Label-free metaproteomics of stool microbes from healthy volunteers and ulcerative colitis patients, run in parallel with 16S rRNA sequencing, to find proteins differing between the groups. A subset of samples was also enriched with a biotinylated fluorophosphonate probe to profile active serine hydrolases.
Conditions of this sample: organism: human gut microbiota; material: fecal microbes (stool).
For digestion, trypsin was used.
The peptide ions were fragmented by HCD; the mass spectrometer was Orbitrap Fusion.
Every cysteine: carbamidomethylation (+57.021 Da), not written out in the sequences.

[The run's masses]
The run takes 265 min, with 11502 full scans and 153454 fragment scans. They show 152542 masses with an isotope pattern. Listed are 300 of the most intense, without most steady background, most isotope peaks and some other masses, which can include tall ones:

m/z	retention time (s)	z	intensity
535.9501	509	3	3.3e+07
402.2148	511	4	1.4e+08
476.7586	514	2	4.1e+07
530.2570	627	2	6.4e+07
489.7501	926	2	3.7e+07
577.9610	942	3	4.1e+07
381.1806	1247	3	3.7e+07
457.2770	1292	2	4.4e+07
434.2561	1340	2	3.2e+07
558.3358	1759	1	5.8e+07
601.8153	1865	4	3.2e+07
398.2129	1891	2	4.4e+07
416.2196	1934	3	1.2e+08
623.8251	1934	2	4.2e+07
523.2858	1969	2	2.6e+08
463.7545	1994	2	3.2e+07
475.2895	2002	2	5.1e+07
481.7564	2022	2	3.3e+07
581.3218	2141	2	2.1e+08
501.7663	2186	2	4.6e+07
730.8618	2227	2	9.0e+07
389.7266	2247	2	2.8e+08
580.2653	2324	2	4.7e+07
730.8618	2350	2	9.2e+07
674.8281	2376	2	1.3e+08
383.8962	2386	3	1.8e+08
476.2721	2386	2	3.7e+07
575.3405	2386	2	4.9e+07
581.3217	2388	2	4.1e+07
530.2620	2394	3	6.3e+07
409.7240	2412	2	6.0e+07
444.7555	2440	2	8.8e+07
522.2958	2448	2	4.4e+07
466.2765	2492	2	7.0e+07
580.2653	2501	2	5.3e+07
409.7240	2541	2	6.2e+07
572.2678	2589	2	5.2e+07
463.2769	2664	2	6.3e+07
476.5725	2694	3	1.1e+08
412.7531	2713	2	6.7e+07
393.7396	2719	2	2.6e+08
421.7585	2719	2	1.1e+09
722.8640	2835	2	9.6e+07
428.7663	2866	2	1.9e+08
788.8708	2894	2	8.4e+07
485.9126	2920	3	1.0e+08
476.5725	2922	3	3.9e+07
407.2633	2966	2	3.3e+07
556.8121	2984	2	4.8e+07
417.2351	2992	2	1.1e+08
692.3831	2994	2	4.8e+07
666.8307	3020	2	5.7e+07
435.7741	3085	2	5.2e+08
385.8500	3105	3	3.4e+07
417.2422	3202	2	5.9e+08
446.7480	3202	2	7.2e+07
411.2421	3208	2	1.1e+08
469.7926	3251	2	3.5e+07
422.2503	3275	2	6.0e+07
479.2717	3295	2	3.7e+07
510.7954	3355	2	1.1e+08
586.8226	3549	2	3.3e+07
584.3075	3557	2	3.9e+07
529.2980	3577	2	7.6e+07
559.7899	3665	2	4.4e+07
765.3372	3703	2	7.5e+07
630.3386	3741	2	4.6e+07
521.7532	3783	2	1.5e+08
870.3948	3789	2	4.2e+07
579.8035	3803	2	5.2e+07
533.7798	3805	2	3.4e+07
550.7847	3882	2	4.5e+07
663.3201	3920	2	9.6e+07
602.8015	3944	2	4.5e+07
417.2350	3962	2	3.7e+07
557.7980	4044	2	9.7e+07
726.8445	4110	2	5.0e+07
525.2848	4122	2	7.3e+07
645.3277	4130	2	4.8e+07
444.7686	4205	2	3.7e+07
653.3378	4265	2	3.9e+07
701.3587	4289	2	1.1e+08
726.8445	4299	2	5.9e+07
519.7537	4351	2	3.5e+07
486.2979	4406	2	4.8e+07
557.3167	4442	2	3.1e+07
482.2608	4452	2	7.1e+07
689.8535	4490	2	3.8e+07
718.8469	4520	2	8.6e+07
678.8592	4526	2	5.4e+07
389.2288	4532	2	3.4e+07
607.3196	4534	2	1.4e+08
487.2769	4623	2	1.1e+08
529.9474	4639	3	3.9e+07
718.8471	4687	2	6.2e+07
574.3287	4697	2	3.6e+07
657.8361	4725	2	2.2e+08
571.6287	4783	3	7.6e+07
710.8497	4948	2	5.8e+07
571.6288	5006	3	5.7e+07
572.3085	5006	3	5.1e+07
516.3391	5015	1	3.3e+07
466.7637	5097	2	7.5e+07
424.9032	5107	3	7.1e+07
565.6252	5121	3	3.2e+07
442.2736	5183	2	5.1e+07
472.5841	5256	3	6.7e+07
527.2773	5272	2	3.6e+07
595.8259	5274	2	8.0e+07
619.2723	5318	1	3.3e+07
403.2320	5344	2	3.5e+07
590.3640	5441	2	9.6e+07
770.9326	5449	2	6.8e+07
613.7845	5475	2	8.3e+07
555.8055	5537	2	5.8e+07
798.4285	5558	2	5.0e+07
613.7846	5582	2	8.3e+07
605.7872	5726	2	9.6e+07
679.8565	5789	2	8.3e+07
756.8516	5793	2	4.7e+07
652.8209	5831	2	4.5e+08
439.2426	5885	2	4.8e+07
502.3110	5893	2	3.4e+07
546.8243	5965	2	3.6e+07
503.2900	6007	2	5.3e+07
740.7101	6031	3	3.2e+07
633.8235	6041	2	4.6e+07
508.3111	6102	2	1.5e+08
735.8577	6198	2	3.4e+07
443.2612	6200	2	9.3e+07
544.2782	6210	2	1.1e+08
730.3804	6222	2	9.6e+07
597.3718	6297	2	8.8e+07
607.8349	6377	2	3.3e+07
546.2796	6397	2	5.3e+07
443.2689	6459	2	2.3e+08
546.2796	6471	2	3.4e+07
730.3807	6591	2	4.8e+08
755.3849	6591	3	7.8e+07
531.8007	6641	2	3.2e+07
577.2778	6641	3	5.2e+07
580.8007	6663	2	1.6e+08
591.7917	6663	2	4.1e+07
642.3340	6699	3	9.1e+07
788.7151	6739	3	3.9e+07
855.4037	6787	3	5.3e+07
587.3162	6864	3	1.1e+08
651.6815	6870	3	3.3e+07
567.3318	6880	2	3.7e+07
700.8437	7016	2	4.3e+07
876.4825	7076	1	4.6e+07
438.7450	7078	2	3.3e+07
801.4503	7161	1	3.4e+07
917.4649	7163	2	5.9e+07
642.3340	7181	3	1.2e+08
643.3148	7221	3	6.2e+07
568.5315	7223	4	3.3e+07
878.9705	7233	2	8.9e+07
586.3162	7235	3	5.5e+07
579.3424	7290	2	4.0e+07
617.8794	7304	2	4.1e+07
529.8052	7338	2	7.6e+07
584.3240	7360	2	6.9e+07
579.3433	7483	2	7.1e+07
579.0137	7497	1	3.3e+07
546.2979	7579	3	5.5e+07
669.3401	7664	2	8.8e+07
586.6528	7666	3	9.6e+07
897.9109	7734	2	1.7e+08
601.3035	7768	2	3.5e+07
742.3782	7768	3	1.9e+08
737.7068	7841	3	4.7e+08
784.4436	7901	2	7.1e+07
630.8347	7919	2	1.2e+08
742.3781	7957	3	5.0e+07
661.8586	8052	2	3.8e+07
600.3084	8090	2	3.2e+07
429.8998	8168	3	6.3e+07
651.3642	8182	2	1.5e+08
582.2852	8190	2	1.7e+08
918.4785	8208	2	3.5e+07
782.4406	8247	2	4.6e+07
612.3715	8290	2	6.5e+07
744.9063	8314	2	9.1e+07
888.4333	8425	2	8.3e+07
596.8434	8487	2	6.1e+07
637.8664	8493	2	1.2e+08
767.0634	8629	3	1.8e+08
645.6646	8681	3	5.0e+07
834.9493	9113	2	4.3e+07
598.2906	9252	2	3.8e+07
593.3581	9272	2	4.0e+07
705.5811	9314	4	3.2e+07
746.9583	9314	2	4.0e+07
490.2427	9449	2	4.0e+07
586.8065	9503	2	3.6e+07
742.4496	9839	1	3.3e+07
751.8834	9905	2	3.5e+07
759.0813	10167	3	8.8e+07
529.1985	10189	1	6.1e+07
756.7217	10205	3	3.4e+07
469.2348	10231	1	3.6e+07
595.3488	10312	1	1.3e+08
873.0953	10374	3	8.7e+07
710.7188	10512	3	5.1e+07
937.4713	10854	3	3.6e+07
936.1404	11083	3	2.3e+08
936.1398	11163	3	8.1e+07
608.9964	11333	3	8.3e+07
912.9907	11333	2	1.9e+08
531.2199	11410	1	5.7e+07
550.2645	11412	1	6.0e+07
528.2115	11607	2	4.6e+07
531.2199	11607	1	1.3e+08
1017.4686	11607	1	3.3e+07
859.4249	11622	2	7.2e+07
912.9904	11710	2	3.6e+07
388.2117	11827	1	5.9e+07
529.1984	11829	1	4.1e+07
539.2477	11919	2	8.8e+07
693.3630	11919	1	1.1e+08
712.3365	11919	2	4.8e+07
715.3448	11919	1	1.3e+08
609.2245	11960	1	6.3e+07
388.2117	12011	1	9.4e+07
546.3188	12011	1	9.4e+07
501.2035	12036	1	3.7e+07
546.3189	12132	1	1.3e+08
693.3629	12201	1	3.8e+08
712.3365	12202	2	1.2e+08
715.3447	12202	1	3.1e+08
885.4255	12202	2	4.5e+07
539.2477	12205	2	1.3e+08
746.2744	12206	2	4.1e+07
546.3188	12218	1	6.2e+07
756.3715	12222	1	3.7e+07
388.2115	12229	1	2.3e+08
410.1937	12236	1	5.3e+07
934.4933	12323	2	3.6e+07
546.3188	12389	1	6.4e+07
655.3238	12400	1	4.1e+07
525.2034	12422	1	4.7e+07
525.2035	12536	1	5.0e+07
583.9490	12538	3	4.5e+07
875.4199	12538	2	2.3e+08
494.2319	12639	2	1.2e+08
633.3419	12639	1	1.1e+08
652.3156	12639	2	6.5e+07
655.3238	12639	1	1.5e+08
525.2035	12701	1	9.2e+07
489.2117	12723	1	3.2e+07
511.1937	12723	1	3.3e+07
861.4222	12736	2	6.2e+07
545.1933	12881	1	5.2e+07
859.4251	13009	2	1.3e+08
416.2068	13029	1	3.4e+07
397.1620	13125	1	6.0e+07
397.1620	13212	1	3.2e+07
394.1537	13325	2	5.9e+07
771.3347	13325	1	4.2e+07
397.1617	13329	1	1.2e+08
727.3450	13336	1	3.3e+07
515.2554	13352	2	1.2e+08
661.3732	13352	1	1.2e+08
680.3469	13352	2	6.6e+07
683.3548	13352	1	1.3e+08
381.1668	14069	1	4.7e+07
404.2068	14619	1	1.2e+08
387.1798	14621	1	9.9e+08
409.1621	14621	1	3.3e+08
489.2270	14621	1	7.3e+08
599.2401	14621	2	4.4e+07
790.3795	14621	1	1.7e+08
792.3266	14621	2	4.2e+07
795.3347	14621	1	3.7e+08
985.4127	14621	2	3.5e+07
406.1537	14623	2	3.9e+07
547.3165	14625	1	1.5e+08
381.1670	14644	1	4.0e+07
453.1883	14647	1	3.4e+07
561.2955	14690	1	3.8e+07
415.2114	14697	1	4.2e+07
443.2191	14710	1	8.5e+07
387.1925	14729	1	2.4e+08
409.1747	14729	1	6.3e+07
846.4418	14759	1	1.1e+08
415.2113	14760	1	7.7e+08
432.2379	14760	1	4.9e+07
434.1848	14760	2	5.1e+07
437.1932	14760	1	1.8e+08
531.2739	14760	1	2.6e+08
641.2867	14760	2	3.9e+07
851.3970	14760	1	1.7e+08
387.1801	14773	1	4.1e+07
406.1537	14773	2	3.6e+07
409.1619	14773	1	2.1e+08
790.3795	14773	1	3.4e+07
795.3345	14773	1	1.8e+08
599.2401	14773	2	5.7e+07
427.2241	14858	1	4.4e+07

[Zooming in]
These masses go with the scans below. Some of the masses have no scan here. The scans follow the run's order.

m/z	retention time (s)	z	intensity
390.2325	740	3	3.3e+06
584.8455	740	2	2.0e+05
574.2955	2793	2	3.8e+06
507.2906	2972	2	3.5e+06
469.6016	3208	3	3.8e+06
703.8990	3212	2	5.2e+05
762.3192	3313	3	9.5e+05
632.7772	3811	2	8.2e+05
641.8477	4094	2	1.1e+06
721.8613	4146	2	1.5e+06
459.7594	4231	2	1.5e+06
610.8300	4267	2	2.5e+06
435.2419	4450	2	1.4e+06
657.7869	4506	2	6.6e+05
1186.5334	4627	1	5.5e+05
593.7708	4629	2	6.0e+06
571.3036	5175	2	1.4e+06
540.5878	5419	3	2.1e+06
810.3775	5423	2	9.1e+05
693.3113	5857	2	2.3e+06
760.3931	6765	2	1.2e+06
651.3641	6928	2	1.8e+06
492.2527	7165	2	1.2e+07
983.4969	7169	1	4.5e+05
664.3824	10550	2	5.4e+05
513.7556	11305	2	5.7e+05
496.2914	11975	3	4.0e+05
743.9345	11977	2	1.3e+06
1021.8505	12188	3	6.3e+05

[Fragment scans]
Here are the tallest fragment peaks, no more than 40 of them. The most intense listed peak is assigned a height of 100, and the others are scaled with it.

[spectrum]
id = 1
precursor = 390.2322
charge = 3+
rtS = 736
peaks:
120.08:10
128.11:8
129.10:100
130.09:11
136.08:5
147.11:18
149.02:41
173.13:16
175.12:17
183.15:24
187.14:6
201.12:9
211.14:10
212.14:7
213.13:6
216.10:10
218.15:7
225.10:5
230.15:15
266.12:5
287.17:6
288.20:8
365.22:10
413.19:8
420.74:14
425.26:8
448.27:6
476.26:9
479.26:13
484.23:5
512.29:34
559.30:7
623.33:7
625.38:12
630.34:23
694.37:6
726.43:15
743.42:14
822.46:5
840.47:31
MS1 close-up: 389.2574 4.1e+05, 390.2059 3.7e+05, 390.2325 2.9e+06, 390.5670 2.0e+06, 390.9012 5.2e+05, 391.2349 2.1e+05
Plausible peptides:
* VTKPLAGHFAK: 99%
Ions assigned:
- y1, 147.11
- y2, 218.15
- y3, 365.22
- y5, 559.30
- y6, 630.34
- y7, 743.42
- y8, 840.47
- y8++, 420.74
- b2, 201.12
- y1-H2O, 129.10
- y1-NH3, 130.09
- a2, 173.13
- internal AGH, 266.12
- internal AGHF, 413.19
- internal PLAGH, 476.26
- internal PLAGHF, 623.33
- Imm-F, 120.08

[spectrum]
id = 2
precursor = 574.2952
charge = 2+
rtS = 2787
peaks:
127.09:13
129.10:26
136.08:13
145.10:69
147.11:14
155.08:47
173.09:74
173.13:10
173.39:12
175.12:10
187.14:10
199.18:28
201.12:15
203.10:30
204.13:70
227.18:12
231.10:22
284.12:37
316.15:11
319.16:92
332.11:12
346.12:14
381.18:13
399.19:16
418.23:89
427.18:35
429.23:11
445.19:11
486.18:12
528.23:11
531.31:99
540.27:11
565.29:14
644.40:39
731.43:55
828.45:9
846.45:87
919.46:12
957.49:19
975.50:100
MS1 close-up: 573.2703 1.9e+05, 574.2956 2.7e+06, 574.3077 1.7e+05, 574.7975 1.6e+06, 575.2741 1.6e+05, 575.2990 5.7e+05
Plausible peptides:
* ATEDSIIVDGK: 99%
Ions assigned:
- y1, 147.11
- y2, 204.13
- y3, 319.16
- y4, 418.23
- y5, 531.31
- y6, 644.40
- y7, 731.43
- y8, 846.45
- y9, 975.50
- b2, 173.09
- y1-H2O, 129.10
- y8-H2O, 828.45
- y9-H2O, 957.49
- b2-H2O, 155.08
- b3-H2O, 284.12
- b5-H2O, 486.18
- a2, 145.10
- precursor-H2O++, 565.29
- internal SI-CO, 173.13
- internal II-CO, 199.18
- internal SI, 201.12
- internal TE-CO, 203.10
- internal II, 227.18
- internal TE, 231.10
- internal DSI, 316.15
- internal EDS, 332.11
- internal TED, 346.12
- internal DSII, 429.23
- internal EDSI, 445.19

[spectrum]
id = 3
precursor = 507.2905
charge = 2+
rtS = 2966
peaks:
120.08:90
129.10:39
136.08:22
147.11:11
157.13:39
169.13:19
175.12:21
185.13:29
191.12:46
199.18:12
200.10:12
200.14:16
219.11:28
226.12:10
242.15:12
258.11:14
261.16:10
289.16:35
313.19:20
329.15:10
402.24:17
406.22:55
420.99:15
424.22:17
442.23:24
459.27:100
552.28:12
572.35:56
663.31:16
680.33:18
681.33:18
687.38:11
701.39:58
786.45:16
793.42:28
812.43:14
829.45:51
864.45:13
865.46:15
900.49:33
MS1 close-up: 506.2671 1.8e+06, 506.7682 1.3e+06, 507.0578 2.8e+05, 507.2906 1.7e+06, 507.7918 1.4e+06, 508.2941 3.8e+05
Plausible peptides:
* IAQEIGLGGR: 99%
Ions assigned:
- y1, 175.12
- y3, 289.16
- y4, 402.24
- y5, 459.27
- y6, 572.35
- y7, 701.39
- y8, 829.45
- y9, 900.49
- b2, 185.13
- b3, 313.19
- b4, 442.23
- y8-NH3, 812.43
- y8-H2O++, 406.22
- b4-H2O, 424.22
- a2, 157.13
- internal AQ, 200.10
- internal QE, 258.11
- internal AQE, 329.15

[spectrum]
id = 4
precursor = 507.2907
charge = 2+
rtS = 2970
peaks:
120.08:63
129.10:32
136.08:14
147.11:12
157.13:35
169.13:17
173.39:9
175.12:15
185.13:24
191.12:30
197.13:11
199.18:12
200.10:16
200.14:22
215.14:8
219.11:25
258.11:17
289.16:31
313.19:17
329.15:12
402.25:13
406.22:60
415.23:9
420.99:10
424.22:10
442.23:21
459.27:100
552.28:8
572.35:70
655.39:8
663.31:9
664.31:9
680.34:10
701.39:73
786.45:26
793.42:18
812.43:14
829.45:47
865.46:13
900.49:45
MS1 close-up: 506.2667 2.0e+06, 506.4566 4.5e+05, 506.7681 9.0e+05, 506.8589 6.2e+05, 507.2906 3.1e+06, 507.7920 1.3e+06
The same precursor as scan 3 and at about the same time. The peaks in common include that scan's y1, y3, y4, y5, y6, y7, y8 and y9.
Plausible peptides:
* IAQEIGLGGR: 99%
Ions assigned:
- y1, 175.12
- y3, 289.16
- y4, 402.25
- y5, 459.27
- y6, 572.35
- y7, 701.39
- y8, 829.45
- y8++, 415.23
- y9, 900.49
- b2, 185.13
- b3, 313.19
- b4, 442.23
- y8-NH3, 812.43
- y8-H2O++, 406.22
- b4-H2O, 424.22
- a2, 157.13
- internal AQ, 200.10
- internal QE, 258.11
- internal AQE, 329.15

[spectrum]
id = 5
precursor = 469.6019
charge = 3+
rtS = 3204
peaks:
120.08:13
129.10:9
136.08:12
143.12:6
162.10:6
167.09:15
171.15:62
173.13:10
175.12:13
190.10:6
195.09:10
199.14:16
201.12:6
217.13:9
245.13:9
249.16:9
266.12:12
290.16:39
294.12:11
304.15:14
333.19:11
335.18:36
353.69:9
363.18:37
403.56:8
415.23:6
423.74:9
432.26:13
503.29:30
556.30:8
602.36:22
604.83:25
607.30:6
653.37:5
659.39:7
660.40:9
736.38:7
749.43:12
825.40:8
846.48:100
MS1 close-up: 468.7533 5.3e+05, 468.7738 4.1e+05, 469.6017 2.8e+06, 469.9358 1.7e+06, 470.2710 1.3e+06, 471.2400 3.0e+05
Plausible peptides:
* VVPAGHPFVAVASR: 99%
Ions assigned:
- y1, 175.12
- y3, 333.19
- y4, 432.26
- y5, 503.29
- y6, 602.36
- y7, 749.43
- y8, 846.48
- y8++, 423.74
- y11++, 556.30
- y12++, 604.83
- y12+++, 403.56
- b2, 199.14
- y2-NH3, 245.13
- y4-NH3, 415.23
- a2, 171.15
- internal GH-CO, 167.09
- internal GH, 195.09
- internal AGH, 266.12
- internal PAGH, 363.18
- internal PAGHPF, 607.30
- Imm-F, 120.08

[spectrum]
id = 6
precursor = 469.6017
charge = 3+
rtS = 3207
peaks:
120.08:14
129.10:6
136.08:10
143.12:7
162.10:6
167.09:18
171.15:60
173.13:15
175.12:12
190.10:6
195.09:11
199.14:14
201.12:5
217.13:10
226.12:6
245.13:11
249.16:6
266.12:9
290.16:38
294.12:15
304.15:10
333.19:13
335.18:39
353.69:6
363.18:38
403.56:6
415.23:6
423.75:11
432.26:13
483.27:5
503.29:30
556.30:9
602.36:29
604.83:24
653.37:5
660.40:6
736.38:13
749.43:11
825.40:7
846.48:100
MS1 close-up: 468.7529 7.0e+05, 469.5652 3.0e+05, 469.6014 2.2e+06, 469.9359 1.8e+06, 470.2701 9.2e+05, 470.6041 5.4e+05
Same precursor as scan 5 and at about the same time. Recurring here: scan 5's y5, y6, y7, y8, y8++, y11++, y12++ and y12+++.
Plausible peptides:
* VVPAGHPFVAVASR: 99%
Ions assigned:
- y1, 175.12
- y3, 333.19
- y4, 432.26
- y5, 503.29
- y6, 602.36
- y7, 749.43
- y8, 846.48
- y8++, 423.75
- y11++, 556.30
- y12++, 604.83
- y12+++, 403.56
- b2, 199.14
- y4-NH3, 415.23
- y9-H2O++, 483.27
- a2, 171.15
- internal GH-CO, 167.09
- internal GH, 195.09
- internal PF-CO, 217.13
- internal PAG, 226.12
- internal PF, 245.13
- internal AGH, 266.12
- internal PAGH, 363.18
- Imm-F, 120.08

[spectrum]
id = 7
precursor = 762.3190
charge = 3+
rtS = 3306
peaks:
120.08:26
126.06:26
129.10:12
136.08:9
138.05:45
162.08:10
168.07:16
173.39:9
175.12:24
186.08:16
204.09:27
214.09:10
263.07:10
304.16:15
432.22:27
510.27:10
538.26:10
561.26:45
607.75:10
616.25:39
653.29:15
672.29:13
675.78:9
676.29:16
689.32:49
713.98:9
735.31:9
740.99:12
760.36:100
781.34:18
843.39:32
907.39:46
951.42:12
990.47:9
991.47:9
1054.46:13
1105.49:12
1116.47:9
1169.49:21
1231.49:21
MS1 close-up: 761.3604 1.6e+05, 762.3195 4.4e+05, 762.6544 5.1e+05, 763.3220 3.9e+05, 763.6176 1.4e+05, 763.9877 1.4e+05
Plausible peptides:
* IGETHDGASTM(ox)DFM(ox)AQEQER: 99%
Ions assigned:
- y1, 175.12
- y2, 304.16
- y3, 432.22
- y4, 561.26
- y5, 689.32
- y6, 760.36
- y7, 907.39
- y8, 1054.46
- y9, 1169.49
- b5, 538.26
- b6, 653.29
- b8, 781.34
- b11, 1116.47
- b12, 1231.49
- b12++, 616.25
- y5-NH3, 672.29
- y7-CH4SO, 843.39
- y8-CH4SO, 990.47
- y9-CH4SO, 1105.49
- b10-H2O, 951.42
- a5, 510.27
- precursor-CH4SO+++, 740.99
- internal M(ox)D, 263.07
- Imm-F, 120.08
- y8-CH4SO isotope, 991.47

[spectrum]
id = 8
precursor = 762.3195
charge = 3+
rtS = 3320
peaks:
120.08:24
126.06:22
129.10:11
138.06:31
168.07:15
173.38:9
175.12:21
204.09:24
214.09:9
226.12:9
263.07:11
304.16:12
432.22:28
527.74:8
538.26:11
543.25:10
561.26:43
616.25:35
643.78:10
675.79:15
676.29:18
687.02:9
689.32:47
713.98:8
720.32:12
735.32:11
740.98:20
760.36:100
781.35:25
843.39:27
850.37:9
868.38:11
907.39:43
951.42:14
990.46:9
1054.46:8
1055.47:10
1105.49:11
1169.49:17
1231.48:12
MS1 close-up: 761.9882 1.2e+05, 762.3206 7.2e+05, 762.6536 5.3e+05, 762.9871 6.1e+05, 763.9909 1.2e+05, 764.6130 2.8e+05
Same precursor as scan 7 and at about the same time. The peaks in common include scan 7's y2, y3, y4, y5, y6, y7, y8 and y9.
Plausible peptides:
* IGETHDGASTM(ox)DFM(ox)AQEQER: 99%
Ions assigned:
- y1, 175.12
- y2, 304.16
- y3, 432.22
- y4, 561.26
- y5, 689.32
- y6, 760.36
- y7, 907.39
- y8, 1054.46
- y8++, 527.74
- y9, 1169.49
- b5, 538.26
- b8, 781.35
- b9, 868.38
- b12, 1231.48
- b12++, 616.25
- y4-H2O, 543.25
- y7-CH4SO, 843.39
- y8-CH4SO, 990.46
- y9-CH4SO, 1105.49
- b9-H2O, 850.37
- b10-H2O, 951.42
- precursor-CH4SO+++, 740.98
- internal M(ox)D, 263.07
- Imm-F, 120.08
- y8 isotope, 1055.47

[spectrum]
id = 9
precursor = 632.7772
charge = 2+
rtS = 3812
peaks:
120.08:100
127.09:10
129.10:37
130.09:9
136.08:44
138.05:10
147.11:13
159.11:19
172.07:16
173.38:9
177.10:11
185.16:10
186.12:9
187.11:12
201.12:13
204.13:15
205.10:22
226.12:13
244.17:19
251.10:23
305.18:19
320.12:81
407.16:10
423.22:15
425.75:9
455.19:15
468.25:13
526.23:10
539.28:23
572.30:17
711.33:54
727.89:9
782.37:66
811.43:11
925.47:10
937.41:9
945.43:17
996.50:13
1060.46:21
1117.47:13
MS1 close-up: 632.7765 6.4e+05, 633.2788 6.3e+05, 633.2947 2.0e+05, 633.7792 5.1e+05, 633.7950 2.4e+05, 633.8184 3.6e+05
Plausible peptides:
* FGDYAGDAYTGK: 99%
Ions assigned:
- y1, 147.11
- y2, 204.13
- y3, 305.18
- y4, 468.25
- y5, 539.28
- y7, 711.33
- y8, 782.37
- y9, 945.43
- y10, 1060.46
- y11, 1117.47
- b2, 205.10
- b3, 320.12
- y1-H2O, 129.10
- y1-NH3, 130.09
- y2-H2O, 186.12
- y2-NH3, 187.11
- a2, 177.10
- internal GDYA, 407.16
- Imm-F, 120.08
- Imm-Y, 136.08

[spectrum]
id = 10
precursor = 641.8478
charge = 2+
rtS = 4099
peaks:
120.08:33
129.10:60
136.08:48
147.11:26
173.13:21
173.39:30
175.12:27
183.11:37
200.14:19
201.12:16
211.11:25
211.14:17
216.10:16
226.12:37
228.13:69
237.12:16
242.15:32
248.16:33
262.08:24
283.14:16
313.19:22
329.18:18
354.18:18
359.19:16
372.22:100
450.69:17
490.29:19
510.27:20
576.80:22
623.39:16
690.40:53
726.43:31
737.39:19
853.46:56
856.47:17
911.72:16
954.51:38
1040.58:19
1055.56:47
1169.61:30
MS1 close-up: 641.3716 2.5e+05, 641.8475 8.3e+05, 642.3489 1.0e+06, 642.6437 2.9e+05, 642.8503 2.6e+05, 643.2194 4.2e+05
Plausible peptides:
* LNTTYTVIETK: 99%
Ions assigned:
- y1, 147.11
- y2, 248.16
- y4, 490.29
- y6, 690.40
- y7, 853.46
- y8, 954.51
- y9, 1055.56
- y10, 1169.61
- b2, 228.13
- b3, 329.18
- y1-H2O, 129.10
- y3-H2O, 359.19
- b2-NH3, 211.11
- a2, 200.14
- internal TV-CO, 173.13
- internal TV-H2O, 183.11
- internal TV, 201.12
- internal NT, 216.10
- Imm-Y, 136.08

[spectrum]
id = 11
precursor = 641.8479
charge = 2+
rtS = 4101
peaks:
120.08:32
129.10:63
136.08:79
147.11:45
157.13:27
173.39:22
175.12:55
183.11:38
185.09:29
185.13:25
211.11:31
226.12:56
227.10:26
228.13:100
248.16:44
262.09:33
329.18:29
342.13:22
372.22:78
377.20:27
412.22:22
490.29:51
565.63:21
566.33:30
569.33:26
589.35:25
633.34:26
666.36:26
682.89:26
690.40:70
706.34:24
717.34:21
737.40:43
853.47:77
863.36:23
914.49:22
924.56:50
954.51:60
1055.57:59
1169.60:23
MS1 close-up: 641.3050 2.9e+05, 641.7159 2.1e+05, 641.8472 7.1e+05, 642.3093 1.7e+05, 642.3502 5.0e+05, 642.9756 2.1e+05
The same precursor as scan 10 and at about the same time. Recurring here: scan 10's y1, y2, y4, y6, y7, y8, y9 and y10.
Plausible peptides:
* LNTTYTVIETK: 99%
Ions assigned:
- y1, 147.11
- y2, 248.16
- y3, 377.20
- y4, 490.29
- y5, 589.35
- y6, 690.40
- y7, 853.47
- y8, 954.51
- y9, 1055.57
- y10, 1169.60
- b2, 228.13
- b3, 329.18
- y1-H2O, 129.10
- b2-NH3, 211.11
- b4-H2O, 412.22
- precursor-NH3++, 633.34
- Imm-Y, 136.08

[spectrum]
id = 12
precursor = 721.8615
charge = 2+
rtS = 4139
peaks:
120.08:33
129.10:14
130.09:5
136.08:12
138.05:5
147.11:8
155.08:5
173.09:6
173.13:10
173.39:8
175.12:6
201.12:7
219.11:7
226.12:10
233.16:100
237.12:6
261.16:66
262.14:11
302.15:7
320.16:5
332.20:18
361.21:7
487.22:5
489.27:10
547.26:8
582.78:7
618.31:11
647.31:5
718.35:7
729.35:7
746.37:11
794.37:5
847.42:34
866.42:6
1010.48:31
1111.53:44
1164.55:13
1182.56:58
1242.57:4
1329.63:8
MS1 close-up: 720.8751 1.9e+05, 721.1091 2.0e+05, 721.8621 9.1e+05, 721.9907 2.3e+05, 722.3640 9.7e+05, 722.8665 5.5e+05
Plausible peptides:
* IFATYTQEQVDK: 50%
* LFATYTQEQVDK: 50%
Mass alone cannot separate the I and L versions.
Ions assigned under the best match:
- y1, 147.11
- y2, 262.14
- y3, 361.21
- y4, 489.27
- y5, 618.31
- y6, 746.37
- y7, 847.42
- y8, 1010.48
- y9, 1111.53
- y10, 1182.56
- y11, 1329.63
- b2, 261.16
- b3, 332.20
- y1-H2O, 129.10
- y1-NH3, 130.09
- y6-NH3, 729.35
- y9-H2O++, 547.26
- y10-H2O++, 582.78
- b10-NH3, 1164.55
- a2, 233.16
- internal AT-H2O, 155.08
- internal AT, 173.09
- internal FA, 219.11
- internal FAT-H2O, 302.15
- internal FAT, 320.16
- internal TQEQ, 487.22
- Imm-F, 120.08
- Imm-Y, 136.08

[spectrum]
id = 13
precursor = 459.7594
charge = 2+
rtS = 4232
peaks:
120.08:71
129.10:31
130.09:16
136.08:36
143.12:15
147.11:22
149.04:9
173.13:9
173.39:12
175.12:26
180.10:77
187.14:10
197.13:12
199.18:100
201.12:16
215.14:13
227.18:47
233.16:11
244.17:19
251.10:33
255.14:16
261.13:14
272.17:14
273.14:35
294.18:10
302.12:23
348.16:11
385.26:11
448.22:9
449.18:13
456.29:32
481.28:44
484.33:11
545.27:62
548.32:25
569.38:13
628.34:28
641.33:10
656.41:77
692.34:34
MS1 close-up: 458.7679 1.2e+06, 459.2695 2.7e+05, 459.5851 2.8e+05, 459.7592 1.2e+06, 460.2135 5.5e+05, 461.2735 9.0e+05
Plausible peptides:
* LLFPGM(ox)PK: 95%
* LLFP(ox)GMPK: 5%
These differ only in where the modification sits.
Ions assigned under the best match:
- y1, 147.11
- y2, 244.17
- y4, 448.22
- y5, 545.27
- y5++, 273.14
- y6, 692.34
- b2, 227.18
- y1-H2O, 129.10
- y1-NH3, 130.09
- y5-CH4SO, 481.28
- y6-CH4SO, 628.34
- a2, 199.18
- internal PGM(ox), 302.12
- internal FPGM(ox), 449.18
- Imm-F, 120.08

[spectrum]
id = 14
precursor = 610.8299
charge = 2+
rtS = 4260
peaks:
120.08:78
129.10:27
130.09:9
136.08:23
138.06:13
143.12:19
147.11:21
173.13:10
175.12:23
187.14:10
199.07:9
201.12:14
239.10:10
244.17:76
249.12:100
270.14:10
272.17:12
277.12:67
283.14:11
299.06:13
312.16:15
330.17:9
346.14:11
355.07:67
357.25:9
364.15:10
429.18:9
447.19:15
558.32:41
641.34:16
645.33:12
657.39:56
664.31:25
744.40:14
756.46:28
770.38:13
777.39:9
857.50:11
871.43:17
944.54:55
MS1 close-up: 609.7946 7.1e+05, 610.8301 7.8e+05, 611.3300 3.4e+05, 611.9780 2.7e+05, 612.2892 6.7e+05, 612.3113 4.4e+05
Plausible peptides:
* FESTVVGGSIPK: 99%
Ions assigned:
- y1, 147.11
- y2, 244.17
- y3, 357.25
- y6, 558.32
- y7, 657.39
- y8, 756.46
- y9, 857.50
- y10, 944.54
- b2, 277.12
- b3, 364.15
- y1-H2O, 129.10
- y1-NH3, 130.09
- b3-H2O, 346.14
- b4-H2O, 447.19
- b6-H2O, 645.33
- a2, 249.12
- internal TV-CO, 173.13
- internal TV, 201.12
- Imm-F, 120.08

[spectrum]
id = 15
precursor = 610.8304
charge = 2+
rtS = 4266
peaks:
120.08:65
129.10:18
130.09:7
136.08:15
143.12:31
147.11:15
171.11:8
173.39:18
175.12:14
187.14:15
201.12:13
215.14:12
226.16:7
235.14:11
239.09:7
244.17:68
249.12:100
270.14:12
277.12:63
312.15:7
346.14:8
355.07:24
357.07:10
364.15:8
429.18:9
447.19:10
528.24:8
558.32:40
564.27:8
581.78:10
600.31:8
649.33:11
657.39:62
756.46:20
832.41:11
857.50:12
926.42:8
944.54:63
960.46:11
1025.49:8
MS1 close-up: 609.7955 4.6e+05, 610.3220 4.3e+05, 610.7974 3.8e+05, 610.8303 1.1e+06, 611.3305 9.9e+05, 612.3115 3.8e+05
Same precursor as scan 14 and at about the same time. Recurring here: scan 14's b3, y1, y2, y6, y7, y8, y9 and y10.
Plausible peptides:
* FESTVVGGSIPK: 99%
Ions assigned:
- y1, 147.11
- y2, 244.17
- y6, 558.32
- y7, 657.39
- y8, 756.46
- y9, 857.50
- y10, 944.54
- b2, 277.12
- b3, 364.15
- b5, 564.27
- y1-H2O, 129.10
- y1-NH3, 130.09
- y2-H2O, 226.16
- b3-H2O, 346.14
- b4-H2O, 447.19
- a2, 249.12
- internal TV, 201.12
- Imm-F, 120.08

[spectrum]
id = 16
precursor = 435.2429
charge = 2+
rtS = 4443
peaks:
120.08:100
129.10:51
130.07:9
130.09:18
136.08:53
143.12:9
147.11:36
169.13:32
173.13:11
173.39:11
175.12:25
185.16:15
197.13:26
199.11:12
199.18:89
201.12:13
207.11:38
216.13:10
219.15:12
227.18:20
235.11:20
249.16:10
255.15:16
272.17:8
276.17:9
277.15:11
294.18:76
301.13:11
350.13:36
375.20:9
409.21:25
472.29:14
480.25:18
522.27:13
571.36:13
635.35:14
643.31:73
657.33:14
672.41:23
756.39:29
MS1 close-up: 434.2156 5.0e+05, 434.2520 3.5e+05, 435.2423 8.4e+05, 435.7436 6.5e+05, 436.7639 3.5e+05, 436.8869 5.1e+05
Plausible peptides:
* ILYADFK: 98%
Ions assigned:
- y1, 147.11
- y2, 294.18
- y3, 409.21
- y4, 480.25
- y5, 643.31
- y6, 756.39
- b2, 227.18
- y1-H2O, 129.10
- y1-NH3, 130.09
- y2-H2O, 276.17
- y2-NH3, 277.15
- a2, 199.18
- internal YA-CO, 207.11
- internal YA, 235.11
- internal YAD, 350.13
- Imm-F, 120.08
- Imm-Y, 136.08

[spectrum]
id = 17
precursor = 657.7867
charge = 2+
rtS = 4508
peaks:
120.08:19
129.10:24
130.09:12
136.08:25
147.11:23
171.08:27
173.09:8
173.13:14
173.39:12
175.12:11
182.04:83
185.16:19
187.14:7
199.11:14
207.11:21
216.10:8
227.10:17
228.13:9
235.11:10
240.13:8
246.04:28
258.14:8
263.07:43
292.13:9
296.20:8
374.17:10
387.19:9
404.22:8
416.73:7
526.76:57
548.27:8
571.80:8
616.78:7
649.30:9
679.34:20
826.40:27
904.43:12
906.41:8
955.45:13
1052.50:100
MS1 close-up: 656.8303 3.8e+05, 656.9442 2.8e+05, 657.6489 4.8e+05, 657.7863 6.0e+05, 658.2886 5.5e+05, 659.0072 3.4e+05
Plausible peptides:
* DM(ox)PEFFQQEK: 99%
Ions assigned:
- y1, 147.11
- y3, 404.22
- y5, 679.34
- y6, 826.40
- y7, 955.45
- y8, 1052.50
- y8++, 526.76
- b2, 263.07
- y1-H2O, 129.10
- y1-NH3, 130.09
- y2-H2O, 258.14
- y3-NH3, 387.19
- internal PE-CO, 199.11
- internal PE, 227.10
- internal PEF, 374.17
- internal PEFFQ, 649.30
- Imm-F, 120.08

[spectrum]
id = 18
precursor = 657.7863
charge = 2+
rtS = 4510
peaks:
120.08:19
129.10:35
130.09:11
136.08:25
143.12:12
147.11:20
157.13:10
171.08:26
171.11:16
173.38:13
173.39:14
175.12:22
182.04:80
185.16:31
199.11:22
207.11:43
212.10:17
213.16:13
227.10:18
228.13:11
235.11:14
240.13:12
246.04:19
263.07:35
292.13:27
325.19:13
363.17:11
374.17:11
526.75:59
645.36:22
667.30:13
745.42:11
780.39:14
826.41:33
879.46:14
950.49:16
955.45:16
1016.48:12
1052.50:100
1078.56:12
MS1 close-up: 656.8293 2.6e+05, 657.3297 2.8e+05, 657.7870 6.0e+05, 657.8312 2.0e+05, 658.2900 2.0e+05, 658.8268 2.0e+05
The same precursor as scan 17 and at about the same time. Recurring here: that scan's b2, y1, y6, y7, y8 and y8++.
Plausible peptides:
* DM(ox)PEFFQQEK: 90%
Ions assigned:
- y1, 147.11
- y6, 826.41
- y7, 955.45
- y8, 1052.50
- y8++, 526.75
- b2, 263.07
- y1-H2O, 129.10
- y1-NH3, 130.09
- internal PEF, 374.17
- Imm-F, 120.08

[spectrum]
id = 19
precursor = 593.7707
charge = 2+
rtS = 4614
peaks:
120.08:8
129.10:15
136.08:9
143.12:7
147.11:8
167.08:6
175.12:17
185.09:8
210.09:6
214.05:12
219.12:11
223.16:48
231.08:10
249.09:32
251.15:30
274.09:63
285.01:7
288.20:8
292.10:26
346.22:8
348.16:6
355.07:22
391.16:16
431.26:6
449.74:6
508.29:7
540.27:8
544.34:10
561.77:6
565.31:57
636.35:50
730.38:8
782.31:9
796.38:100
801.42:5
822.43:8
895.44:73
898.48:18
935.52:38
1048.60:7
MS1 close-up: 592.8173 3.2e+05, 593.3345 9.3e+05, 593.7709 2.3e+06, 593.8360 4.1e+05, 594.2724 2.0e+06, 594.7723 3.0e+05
Plausible peptides:
* (carb)-TM(ox)VCAGGYIR: 90%
Ions assigned:
- y1, 175.12
- y2, 288.20
- y4, 508.29
- y5, 565.31
- y6, 636.35
- y7, 796.38
- y8, 895.44
- b2, 292.10
- b3, 391.16
- b2-H2O, 274.09
- precursor-CH4SO++, 561.77
- Imm-Y, 136.08

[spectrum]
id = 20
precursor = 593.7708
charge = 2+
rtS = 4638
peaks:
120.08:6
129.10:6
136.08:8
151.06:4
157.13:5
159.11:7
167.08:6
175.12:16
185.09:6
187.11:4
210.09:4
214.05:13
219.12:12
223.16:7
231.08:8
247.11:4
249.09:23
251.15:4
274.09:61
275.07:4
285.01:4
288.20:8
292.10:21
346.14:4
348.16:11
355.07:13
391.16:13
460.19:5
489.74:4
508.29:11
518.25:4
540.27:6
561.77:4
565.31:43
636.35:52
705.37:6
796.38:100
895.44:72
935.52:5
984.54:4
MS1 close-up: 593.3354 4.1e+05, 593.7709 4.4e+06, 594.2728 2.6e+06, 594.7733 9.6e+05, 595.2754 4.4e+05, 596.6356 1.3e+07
Same precursor as scan 19 and at about the same time. The peaks in common include that scan's b3, y1, y2, y4, y5, y6, y7 and y8.
Plausible peptides:
* (carb)-TM(ox)VCAGGYIR: 90%
Ions assigned:
- y1, 175.12
- y2, 288.20
- y4, 508.29
- y5, 565.31
- y6, 636.35
- y7, 796.38
- y8, 895.44
- b2, 292.10
- b3, 391.16
- b2-H2O, 274.09
- precursor-CH4SO++, 561.77
- internal M(ox)V-CO, 219.12
- internal M(ox)V, 247.11
- Imm-Y, 136.08

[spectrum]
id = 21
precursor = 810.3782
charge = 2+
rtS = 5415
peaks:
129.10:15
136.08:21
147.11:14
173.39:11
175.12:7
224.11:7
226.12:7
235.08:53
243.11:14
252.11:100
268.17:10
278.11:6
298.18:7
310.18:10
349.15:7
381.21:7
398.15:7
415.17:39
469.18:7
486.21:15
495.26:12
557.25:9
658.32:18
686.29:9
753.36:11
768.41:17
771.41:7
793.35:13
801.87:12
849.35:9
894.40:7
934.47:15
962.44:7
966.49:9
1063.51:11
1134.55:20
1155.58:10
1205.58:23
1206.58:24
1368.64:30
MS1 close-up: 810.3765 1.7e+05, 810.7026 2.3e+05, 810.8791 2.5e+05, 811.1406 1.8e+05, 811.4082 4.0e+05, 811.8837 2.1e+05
Plausible peptides:
* NHYAAEYIYNAYK: 99%
Ions assigned:
- y1, 147.11
- y2, 310.18
- y3, 381.21
- y4, 495.26
- y5, 658.32
- y6, 771.41
- y7, 934.47
- y8, 1063.51
- y9, 1134.55
- y10, 1205.58
- y11, 1368.64
- y12++, 753.36
- b2, 252.11
- b3, 415.17
- b4, 486.21
- b5, 557.25
- b6, 686.29
- b7, 849.35
- b8, 962.44
- y1-H2O, 129.10
- b2-NH3, 235.08
- b3-NH3, 398.15
- b4-NH3, 469.18
- a2, 224.11
- precursor-NH3++, 801.87
- internal YN, 278.11
- internal YNA, 349.15
- Imm-Y, 136.08
- y10 isotope, 1206.58

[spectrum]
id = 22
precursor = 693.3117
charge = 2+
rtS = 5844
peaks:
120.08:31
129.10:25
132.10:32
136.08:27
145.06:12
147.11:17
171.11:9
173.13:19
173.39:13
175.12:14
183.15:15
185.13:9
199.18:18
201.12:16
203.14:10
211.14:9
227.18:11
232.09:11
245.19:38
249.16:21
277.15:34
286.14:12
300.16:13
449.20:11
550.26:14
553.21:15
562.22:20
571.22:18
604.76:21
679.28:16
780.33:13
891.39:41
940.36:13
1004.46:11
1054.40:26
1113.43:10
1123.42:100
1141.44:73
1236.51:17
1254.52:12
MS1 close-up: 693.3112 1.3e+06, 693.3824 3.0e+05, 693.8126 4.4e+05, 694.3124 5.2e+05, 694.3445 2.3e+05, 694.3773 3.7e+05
Plausible peptides:
* SGSFYHTCGGSLI: 99%
Ions assigned:
- y1, 132.10
- y2, 245.19
- b2, 145.06
- b3, 232.09
- b6, 679.28
- b7, 780.33
- b8, 940.36
- b10, 1054.40
- b11, 1141.44
- b11++, 571.22
- b12, 1254.52
- y2-H2O, 227.18
- b11-H2O, 1123.42
- b11-H2O++, 562.22
- b12-H2O, 1236.51
- internal SL-CO, 173.13
- internal SL, 201.12
- Imm-F, 120.08
- Imm-Y, 136.08

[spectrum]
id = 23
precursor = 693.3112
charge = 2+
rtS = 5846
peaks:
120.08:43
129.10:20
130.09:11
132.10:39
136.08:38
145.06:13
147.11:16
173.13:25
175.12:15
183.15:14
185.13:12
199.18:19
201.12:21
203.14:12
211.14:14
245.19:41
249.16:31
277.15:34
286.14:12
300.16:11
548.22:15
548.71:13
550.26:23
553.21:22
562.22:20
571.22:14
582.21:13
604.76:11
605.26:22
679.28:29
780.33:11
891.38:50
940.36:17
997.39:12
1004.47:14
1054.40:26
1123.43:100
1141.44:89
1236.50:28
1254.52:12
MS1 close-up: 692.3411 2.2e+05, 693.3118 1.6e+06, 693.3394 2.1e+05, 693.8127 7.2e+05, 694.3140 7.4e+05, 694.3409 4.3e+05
Same precursor as scan 22 and at about the same time. The peaks in common include scan 22's b7, b8, b10, b11, b11++, b12, y1 and y2.
Plausible peptides:
* SGSFYHTCGGSLI: 99%
Ions assigned:
- y1, 132.10
- y2, 245.19
- b2, 145.06
- b6, 679.28
- b7, 780.33
- b8, 940.36
- b9, 997.39
- b10, 1054.40
- b11, 1141.44
- b11++, 571.22
- b12, 1254.52
- b11-H2O, 1123.43
- b11-H2O++, 562.22
- b12-H2O, 1236.50
- internal SL-CO, 173.13
- internal SL, 201.12
- Imm-F, 120.08
- Imm-Y, 136.08

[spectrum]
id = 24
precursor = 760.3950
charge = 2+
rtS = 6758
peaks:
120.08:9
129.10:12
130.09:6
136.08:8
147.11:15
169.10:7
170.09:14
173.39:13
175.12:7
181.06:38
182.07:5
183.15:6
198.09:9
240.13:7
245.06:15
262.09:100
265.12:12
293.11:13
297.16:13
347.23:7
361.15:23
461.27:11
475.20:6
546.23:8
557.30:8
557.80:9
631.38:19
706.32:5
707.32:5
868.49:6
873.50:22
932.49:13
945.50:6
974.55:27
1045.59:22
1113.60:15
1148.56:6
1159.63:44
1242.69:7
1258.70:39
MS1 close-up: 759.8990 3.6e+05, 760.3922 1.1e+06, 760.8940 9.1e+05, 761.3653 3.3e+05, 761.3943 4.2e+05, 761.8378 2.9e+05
Plausible peptides:
* NM(ox)VNATIEGLNSLK: 99%
Ions assigned:
- y1, 147.11
- y3, 347.23
- y4, 461.27
- y6, 631.38
- y8, 873.50
- y9, 974.55
- y10, 1045.59
- y11, 1159.63
- y12, 1258.70
- b2, 262.09
- b3, 361.15
- b4, 475.20
- b5, 546.23
- y1-H2O, 129.10
- y1-NH3, 130.09
- b2-CH4SO, 198.09
- b2-NH3, 245.06
- b3-CH4SO, 297.16

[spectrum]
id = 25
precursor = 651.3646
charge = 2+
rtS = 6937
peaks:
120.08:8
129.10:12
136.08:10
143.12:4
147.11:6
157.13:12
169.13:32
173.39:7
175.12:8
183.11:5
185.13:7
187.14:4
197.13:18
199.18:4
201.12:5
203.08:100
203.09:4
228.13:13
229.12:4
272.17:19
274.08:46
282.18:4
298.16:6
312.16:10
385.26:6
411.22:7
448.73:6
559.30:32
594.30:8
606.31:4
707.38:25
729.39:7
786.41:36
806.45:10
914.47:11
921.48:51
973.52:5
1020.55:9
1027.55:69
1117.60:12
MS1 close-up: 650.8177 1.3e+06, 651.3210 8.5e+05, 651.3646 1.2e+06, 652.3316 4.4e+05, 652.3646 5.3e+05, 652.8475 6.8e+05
Plausible peptides: none found

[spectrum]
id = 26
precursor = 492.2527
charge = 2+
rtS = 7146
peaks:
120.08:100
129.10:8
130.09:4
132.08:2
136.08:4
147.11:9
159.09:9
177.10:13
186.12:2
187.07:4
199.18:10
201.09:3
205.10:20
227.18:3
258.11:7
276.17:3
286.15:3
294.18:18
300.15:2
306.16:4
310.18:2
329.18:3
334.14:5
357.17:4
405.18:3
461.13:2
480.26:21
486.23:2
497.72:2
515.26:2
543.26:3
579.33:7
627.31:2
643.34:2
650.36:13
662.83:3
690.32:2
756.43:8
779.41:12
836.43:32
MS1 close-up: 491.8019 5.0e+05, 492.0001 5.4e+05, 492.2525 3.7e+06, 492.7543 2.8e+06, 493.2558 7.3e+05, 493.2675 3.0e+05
Plausible peptides:
* FGEAVWFK: 99%
Ions assigned:
- y1, 147.11
- y2, 294.18
- y3, 480.26
- y4, 579.33
- y5, 650.36
- y6, 779.41
- y7, 836.43
- b2, 205.10
- b3, 334.14
- b4, 405.18
- b6, 690.32
- y1-H2O, 129.10
- y1-NH3, 130.09
- y2-H2O, 276.17
- b5-H2O, 486.23
- a2, 177.10
- internal GE, 187.07
- internal EA, 201.09
- internal GEA, 258.11
- internal VW, 286.15
- internal EAV, 300.15
- Imm-F, 120.08
- Imm-W, 159.09

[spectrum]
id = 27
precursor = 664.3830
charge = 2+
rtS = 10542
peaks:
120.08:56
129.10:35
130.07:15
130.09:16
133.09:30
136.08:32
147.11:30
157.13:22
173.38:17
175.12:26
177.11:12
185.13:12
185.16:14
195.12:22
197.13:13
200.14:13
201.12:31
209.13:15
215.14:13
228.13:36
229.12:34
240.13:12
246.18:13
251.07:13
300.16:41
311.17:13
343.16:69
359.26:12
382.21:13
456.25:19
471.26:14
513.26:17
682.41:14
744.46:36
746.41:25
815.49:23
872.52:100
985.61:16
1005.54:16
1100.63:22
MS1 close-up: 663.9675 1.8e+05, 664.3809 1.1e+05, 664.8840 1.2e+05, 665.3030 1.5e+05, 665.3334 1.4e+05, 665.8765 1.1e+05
Plausible peptides:
* (carb)-AIDLGAANSLLVK: 85%
Ions assigned:
- y1, 147.11
- y2, 246.18
- y3, 359.26
- y7, 744.46
- y8, 815.49
- y9, 872.52
- y10, 985.61
- y11, 1100.63
- b2, 228.13
- b3, 343.16
- b4, 456.25
- b5, 513.26
- y1-H2O, 129.10
- y1-NH3, 130.09
- a2, 200.14
- internal SL, 201.12
- internal ID, 229.12

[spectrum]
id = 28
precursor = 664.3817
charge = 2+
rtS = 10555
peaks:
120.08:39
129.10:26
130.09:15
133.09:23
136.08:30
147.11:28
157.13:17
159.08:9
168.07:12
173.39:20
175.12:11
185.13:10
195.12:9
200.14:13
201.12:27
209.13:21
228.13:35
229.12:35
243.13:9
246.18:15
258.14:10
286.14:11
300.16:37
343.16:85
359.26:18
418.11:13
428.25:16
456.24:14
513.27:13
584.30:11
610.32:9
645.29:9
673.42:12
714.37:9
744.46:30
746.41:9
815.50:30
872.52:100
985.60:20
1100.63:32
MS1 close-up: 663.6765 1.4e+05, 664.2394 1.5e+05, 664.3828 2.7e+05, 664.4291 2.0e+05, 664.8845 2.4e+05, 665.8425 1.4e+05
The same precursor as scan 27 and at about the same time. Recurring here: that scan's y1, y2, y3, y7, y8, y9, y10 and y11.
Plausible peptides:
* (carb)-AIDLGAANSLLVK: 90%
Ions assigned:
- y1, 147.11
- y2, 246.18
- y3, 359.26
- y6, 673.42
- y7, 744.46
- y8, 815.50
- y9, 872.52
- y10, 985.60
- y11, 1100.63
- b2, 228.13
- b3, 343.16
- b4, 456.24
- b5, 513.27
- b6, 584.30
- y1-H2O, 129.10
- y1-NH3, 130.09
- y9-NH3++, 428.25
- a2, 200.14
- internal SL, 201.12
- internal ID, 229.12
- internal DLG, 286.14

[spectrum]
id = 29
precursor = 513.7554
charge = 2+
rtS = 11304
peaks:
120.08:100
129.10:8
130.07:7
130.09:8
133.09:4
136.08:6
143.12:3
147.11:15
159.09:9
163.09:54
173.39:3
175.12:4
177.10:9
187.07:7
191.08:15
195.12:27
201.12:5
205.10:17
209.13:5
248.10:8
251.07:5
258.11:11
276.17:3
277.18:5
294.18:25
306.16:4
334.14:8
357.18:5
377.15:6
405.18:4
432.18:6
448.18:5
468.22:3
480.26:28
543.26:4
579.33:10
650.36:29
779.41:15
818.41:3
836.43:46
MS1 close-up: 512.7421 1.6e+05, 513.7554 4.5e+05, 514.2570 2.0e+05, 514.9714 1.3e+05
Against scan 26, this peptide measures about 43.01 Da heavier. Shared peaks include scan 26's y1, y2, y3, y4, y5, y6 and y7. Shifted by that mass: that scan's b2 to 248.10, b3 to 377.15, b4 to 448.18.
Plausible peptides:
* (carb)-FGEAVWFK: 90%
Ions assigned:
- y1, 147.11
- y2, 294.18
- y3, 480.26
- y4, 579.33
- y5, 650.36
- y6, 779.41
- y7, 836.43
- b1, 191.08
- b2, 248.10
- b3, 377.15
- b4, 448.18
- y1-H2O, 129.10
- y1-NH3, 130.09
- y2-H2O, 276.17
- y7-H2O, 818.41
- a1, 163.09
- internal GE, 187.07
- internal GEA, 258.11
- internal GEAV, 357.18
- Imm-F, 120.08
- Imm-W, 159.09

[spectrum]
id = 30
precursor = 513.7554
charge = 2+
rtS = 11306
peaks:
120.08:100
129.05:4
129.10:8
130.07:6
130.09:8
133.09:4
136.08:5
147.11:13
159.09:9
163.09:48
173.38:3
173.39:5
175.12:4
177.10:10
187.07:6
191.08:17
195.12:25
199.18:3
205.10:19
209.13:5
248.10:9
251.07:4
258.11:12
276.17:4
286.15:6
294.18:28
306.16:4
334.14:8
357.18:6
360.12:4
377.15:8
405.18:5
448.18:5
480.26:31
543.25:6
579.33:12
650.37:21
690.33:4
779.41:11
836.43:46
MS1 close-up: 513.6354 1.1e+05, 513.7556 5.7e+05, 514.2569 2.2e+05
The same precursor as scan 29 and at about the same time. The peaks in common include that scan's b4, y1, y2, y3, y4, y5, y6 and y7.
Plausible peptides:
* (carb)-FGEAVWFK: 90%
Ions assigned:
- y1, 147.11
- y2, 294.18
- y3, 480.26
- y4, 579.33
- y5, 650.37
- y6, 779.41
- y7, 836.43
- b1, 191.08
- b2, 248.10
- b3, 377.15
- b4, 448.18
- y1-H2O, 129.10
- y1-NH3, 130.09
- y2-H2O, 276.17
- a1, 163.09
- internal GE, 187.07
- internal GEA, 258.11
- internal VW, 286.15
- internal GEAV, 357.18
- Imm-F, 120.08
- Imm-W, 159.09

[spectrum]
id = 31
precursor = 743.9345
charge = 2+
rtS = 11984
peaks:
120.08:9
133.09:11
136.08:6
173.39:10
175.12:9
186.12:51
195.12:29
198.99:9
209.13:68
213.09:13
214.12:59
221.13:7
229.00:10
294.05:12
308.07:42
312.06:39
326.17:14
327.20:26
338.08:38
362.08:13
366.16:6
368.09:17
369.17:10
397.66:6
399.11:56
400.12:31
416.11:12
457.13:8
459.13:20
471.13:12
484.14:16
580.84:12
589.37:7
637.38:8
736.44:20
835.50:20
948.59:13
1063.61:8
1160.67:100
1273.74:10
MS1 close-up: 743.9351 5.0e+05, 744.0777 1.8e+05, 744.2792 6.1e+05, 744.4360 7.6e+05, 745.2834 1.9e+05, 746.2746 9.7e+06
Plausible peptides:
* NVLPDIVFTSLLR: 99%
Ions assigned:
- y1, 175.12
- y5, 589.37
- y6, 736.44
- y7, 835.50
- y8, 948.59
- y9, 1063.61
- y10, 1160.67
- y10++, 580.84
- y11, 1273.74
- y11++, 637.38
- b2, 214.12
- b3, 327.20
- a2, 186.12
- internal PD, 213.09
- internal LPD, 326.17
- Imm-F, 120.08

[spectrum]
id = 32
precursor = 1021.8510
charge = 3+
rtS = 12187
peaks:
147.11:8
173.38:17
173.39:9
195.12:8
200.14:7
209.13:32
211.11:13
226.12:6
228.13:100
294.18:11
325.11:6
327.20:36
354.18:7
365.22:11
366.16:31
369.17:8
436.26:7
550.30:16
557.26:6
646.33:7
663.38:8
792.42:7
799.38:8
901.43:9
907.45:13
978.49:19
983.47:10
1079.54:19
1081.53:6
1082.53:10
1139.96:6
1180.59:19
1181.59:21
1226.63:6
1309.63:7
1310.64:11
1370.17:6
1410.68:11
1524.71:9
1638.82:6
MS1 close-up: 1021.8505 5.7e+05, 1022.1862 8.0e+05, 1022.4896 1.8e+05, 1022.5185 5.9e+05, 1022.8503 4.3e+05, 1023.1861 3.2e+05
Plausible peptides:
* VQVPDGSVTELTTVLNTETTADEINAAFK: 99%
Ions assigned:
- y1, 147.11
- y2, 294.18
- y3, 365.22
- y4, 436.26
- y5, 550.30
- y6, 663.38
- y7, 792.42
- y8, 907.45
- y9, 978.49
- y10, 1079.54
- y11, 1180.59
- y12, 1309.63
- y13, 1410.68
- y14, 1524.71
- b2, 228.13
- b3, 327.20
- b12, 1226.63
- y20-NH3++, 1082.53
- b2-NH3, 211.11
- b13-NH3, 1310.64
- a2, 200.14
- internal PDGSVT, 557.26
- y11 isotope, 1181.59

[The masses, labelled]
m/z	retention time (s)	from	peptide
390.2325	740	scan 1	VTKPLAGHFAK
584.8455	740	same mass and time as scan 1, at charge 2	VTKPLAGHFAK
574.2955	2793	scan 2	ATEDSIIVDGK
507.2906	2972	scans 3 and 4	IAQEIGLGGR
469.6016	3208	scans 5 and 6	VVPAGHPFVAVASR
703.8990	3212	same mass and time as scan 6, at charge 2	VVPAGHPFVAVASR
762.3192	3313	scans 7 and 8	IGETHDGASTM(ox)DFM(ox)AQEQER
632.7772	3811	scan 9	FGDYAGDAYTGK
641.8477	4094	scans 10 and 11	LNTTYTVIETK
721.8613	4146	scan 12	IFATYTQEQVDK (I or L uncertain)
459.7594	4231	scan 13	LLFPGM(ox)PK (site uncertain)
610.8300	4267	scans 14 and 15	FESTVVGGSIPK
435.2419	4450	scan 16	ILYADFK
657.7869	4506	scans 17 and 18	DM(ox)PEFFQQEK
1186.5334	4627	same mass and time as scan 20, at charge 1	(carb)-TM(ox)VCAGGYIR
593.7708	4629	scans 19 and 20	(carb)-TM(ox)VCAGGYIR
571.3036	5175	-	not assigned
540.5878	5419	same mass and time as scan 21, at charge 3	NHYAAEYIYNAYK
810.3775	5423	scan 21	NHYAAEYIYNAYK
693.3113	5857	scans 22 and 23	SGSFYHTCGGSLI
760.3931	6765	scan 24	NM(ox)VNATIEGLNSLK
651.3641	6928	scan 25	not assigned
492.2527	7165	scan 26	FGEAVWFK
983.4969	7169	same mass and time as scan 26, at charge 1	FGEAVWFK
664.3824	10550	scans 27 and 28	(carb)-AIDLGAANSLLVK
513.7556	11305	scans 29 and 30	(carb)-FGEAVWFK
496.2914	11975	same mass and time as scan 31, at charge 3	NVLPDIVFTSLLR
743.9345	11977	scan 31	NVLPDIVFTSLLR
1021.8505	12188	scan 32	VQVPDGSVTELTTVLNTETTADEINAAFK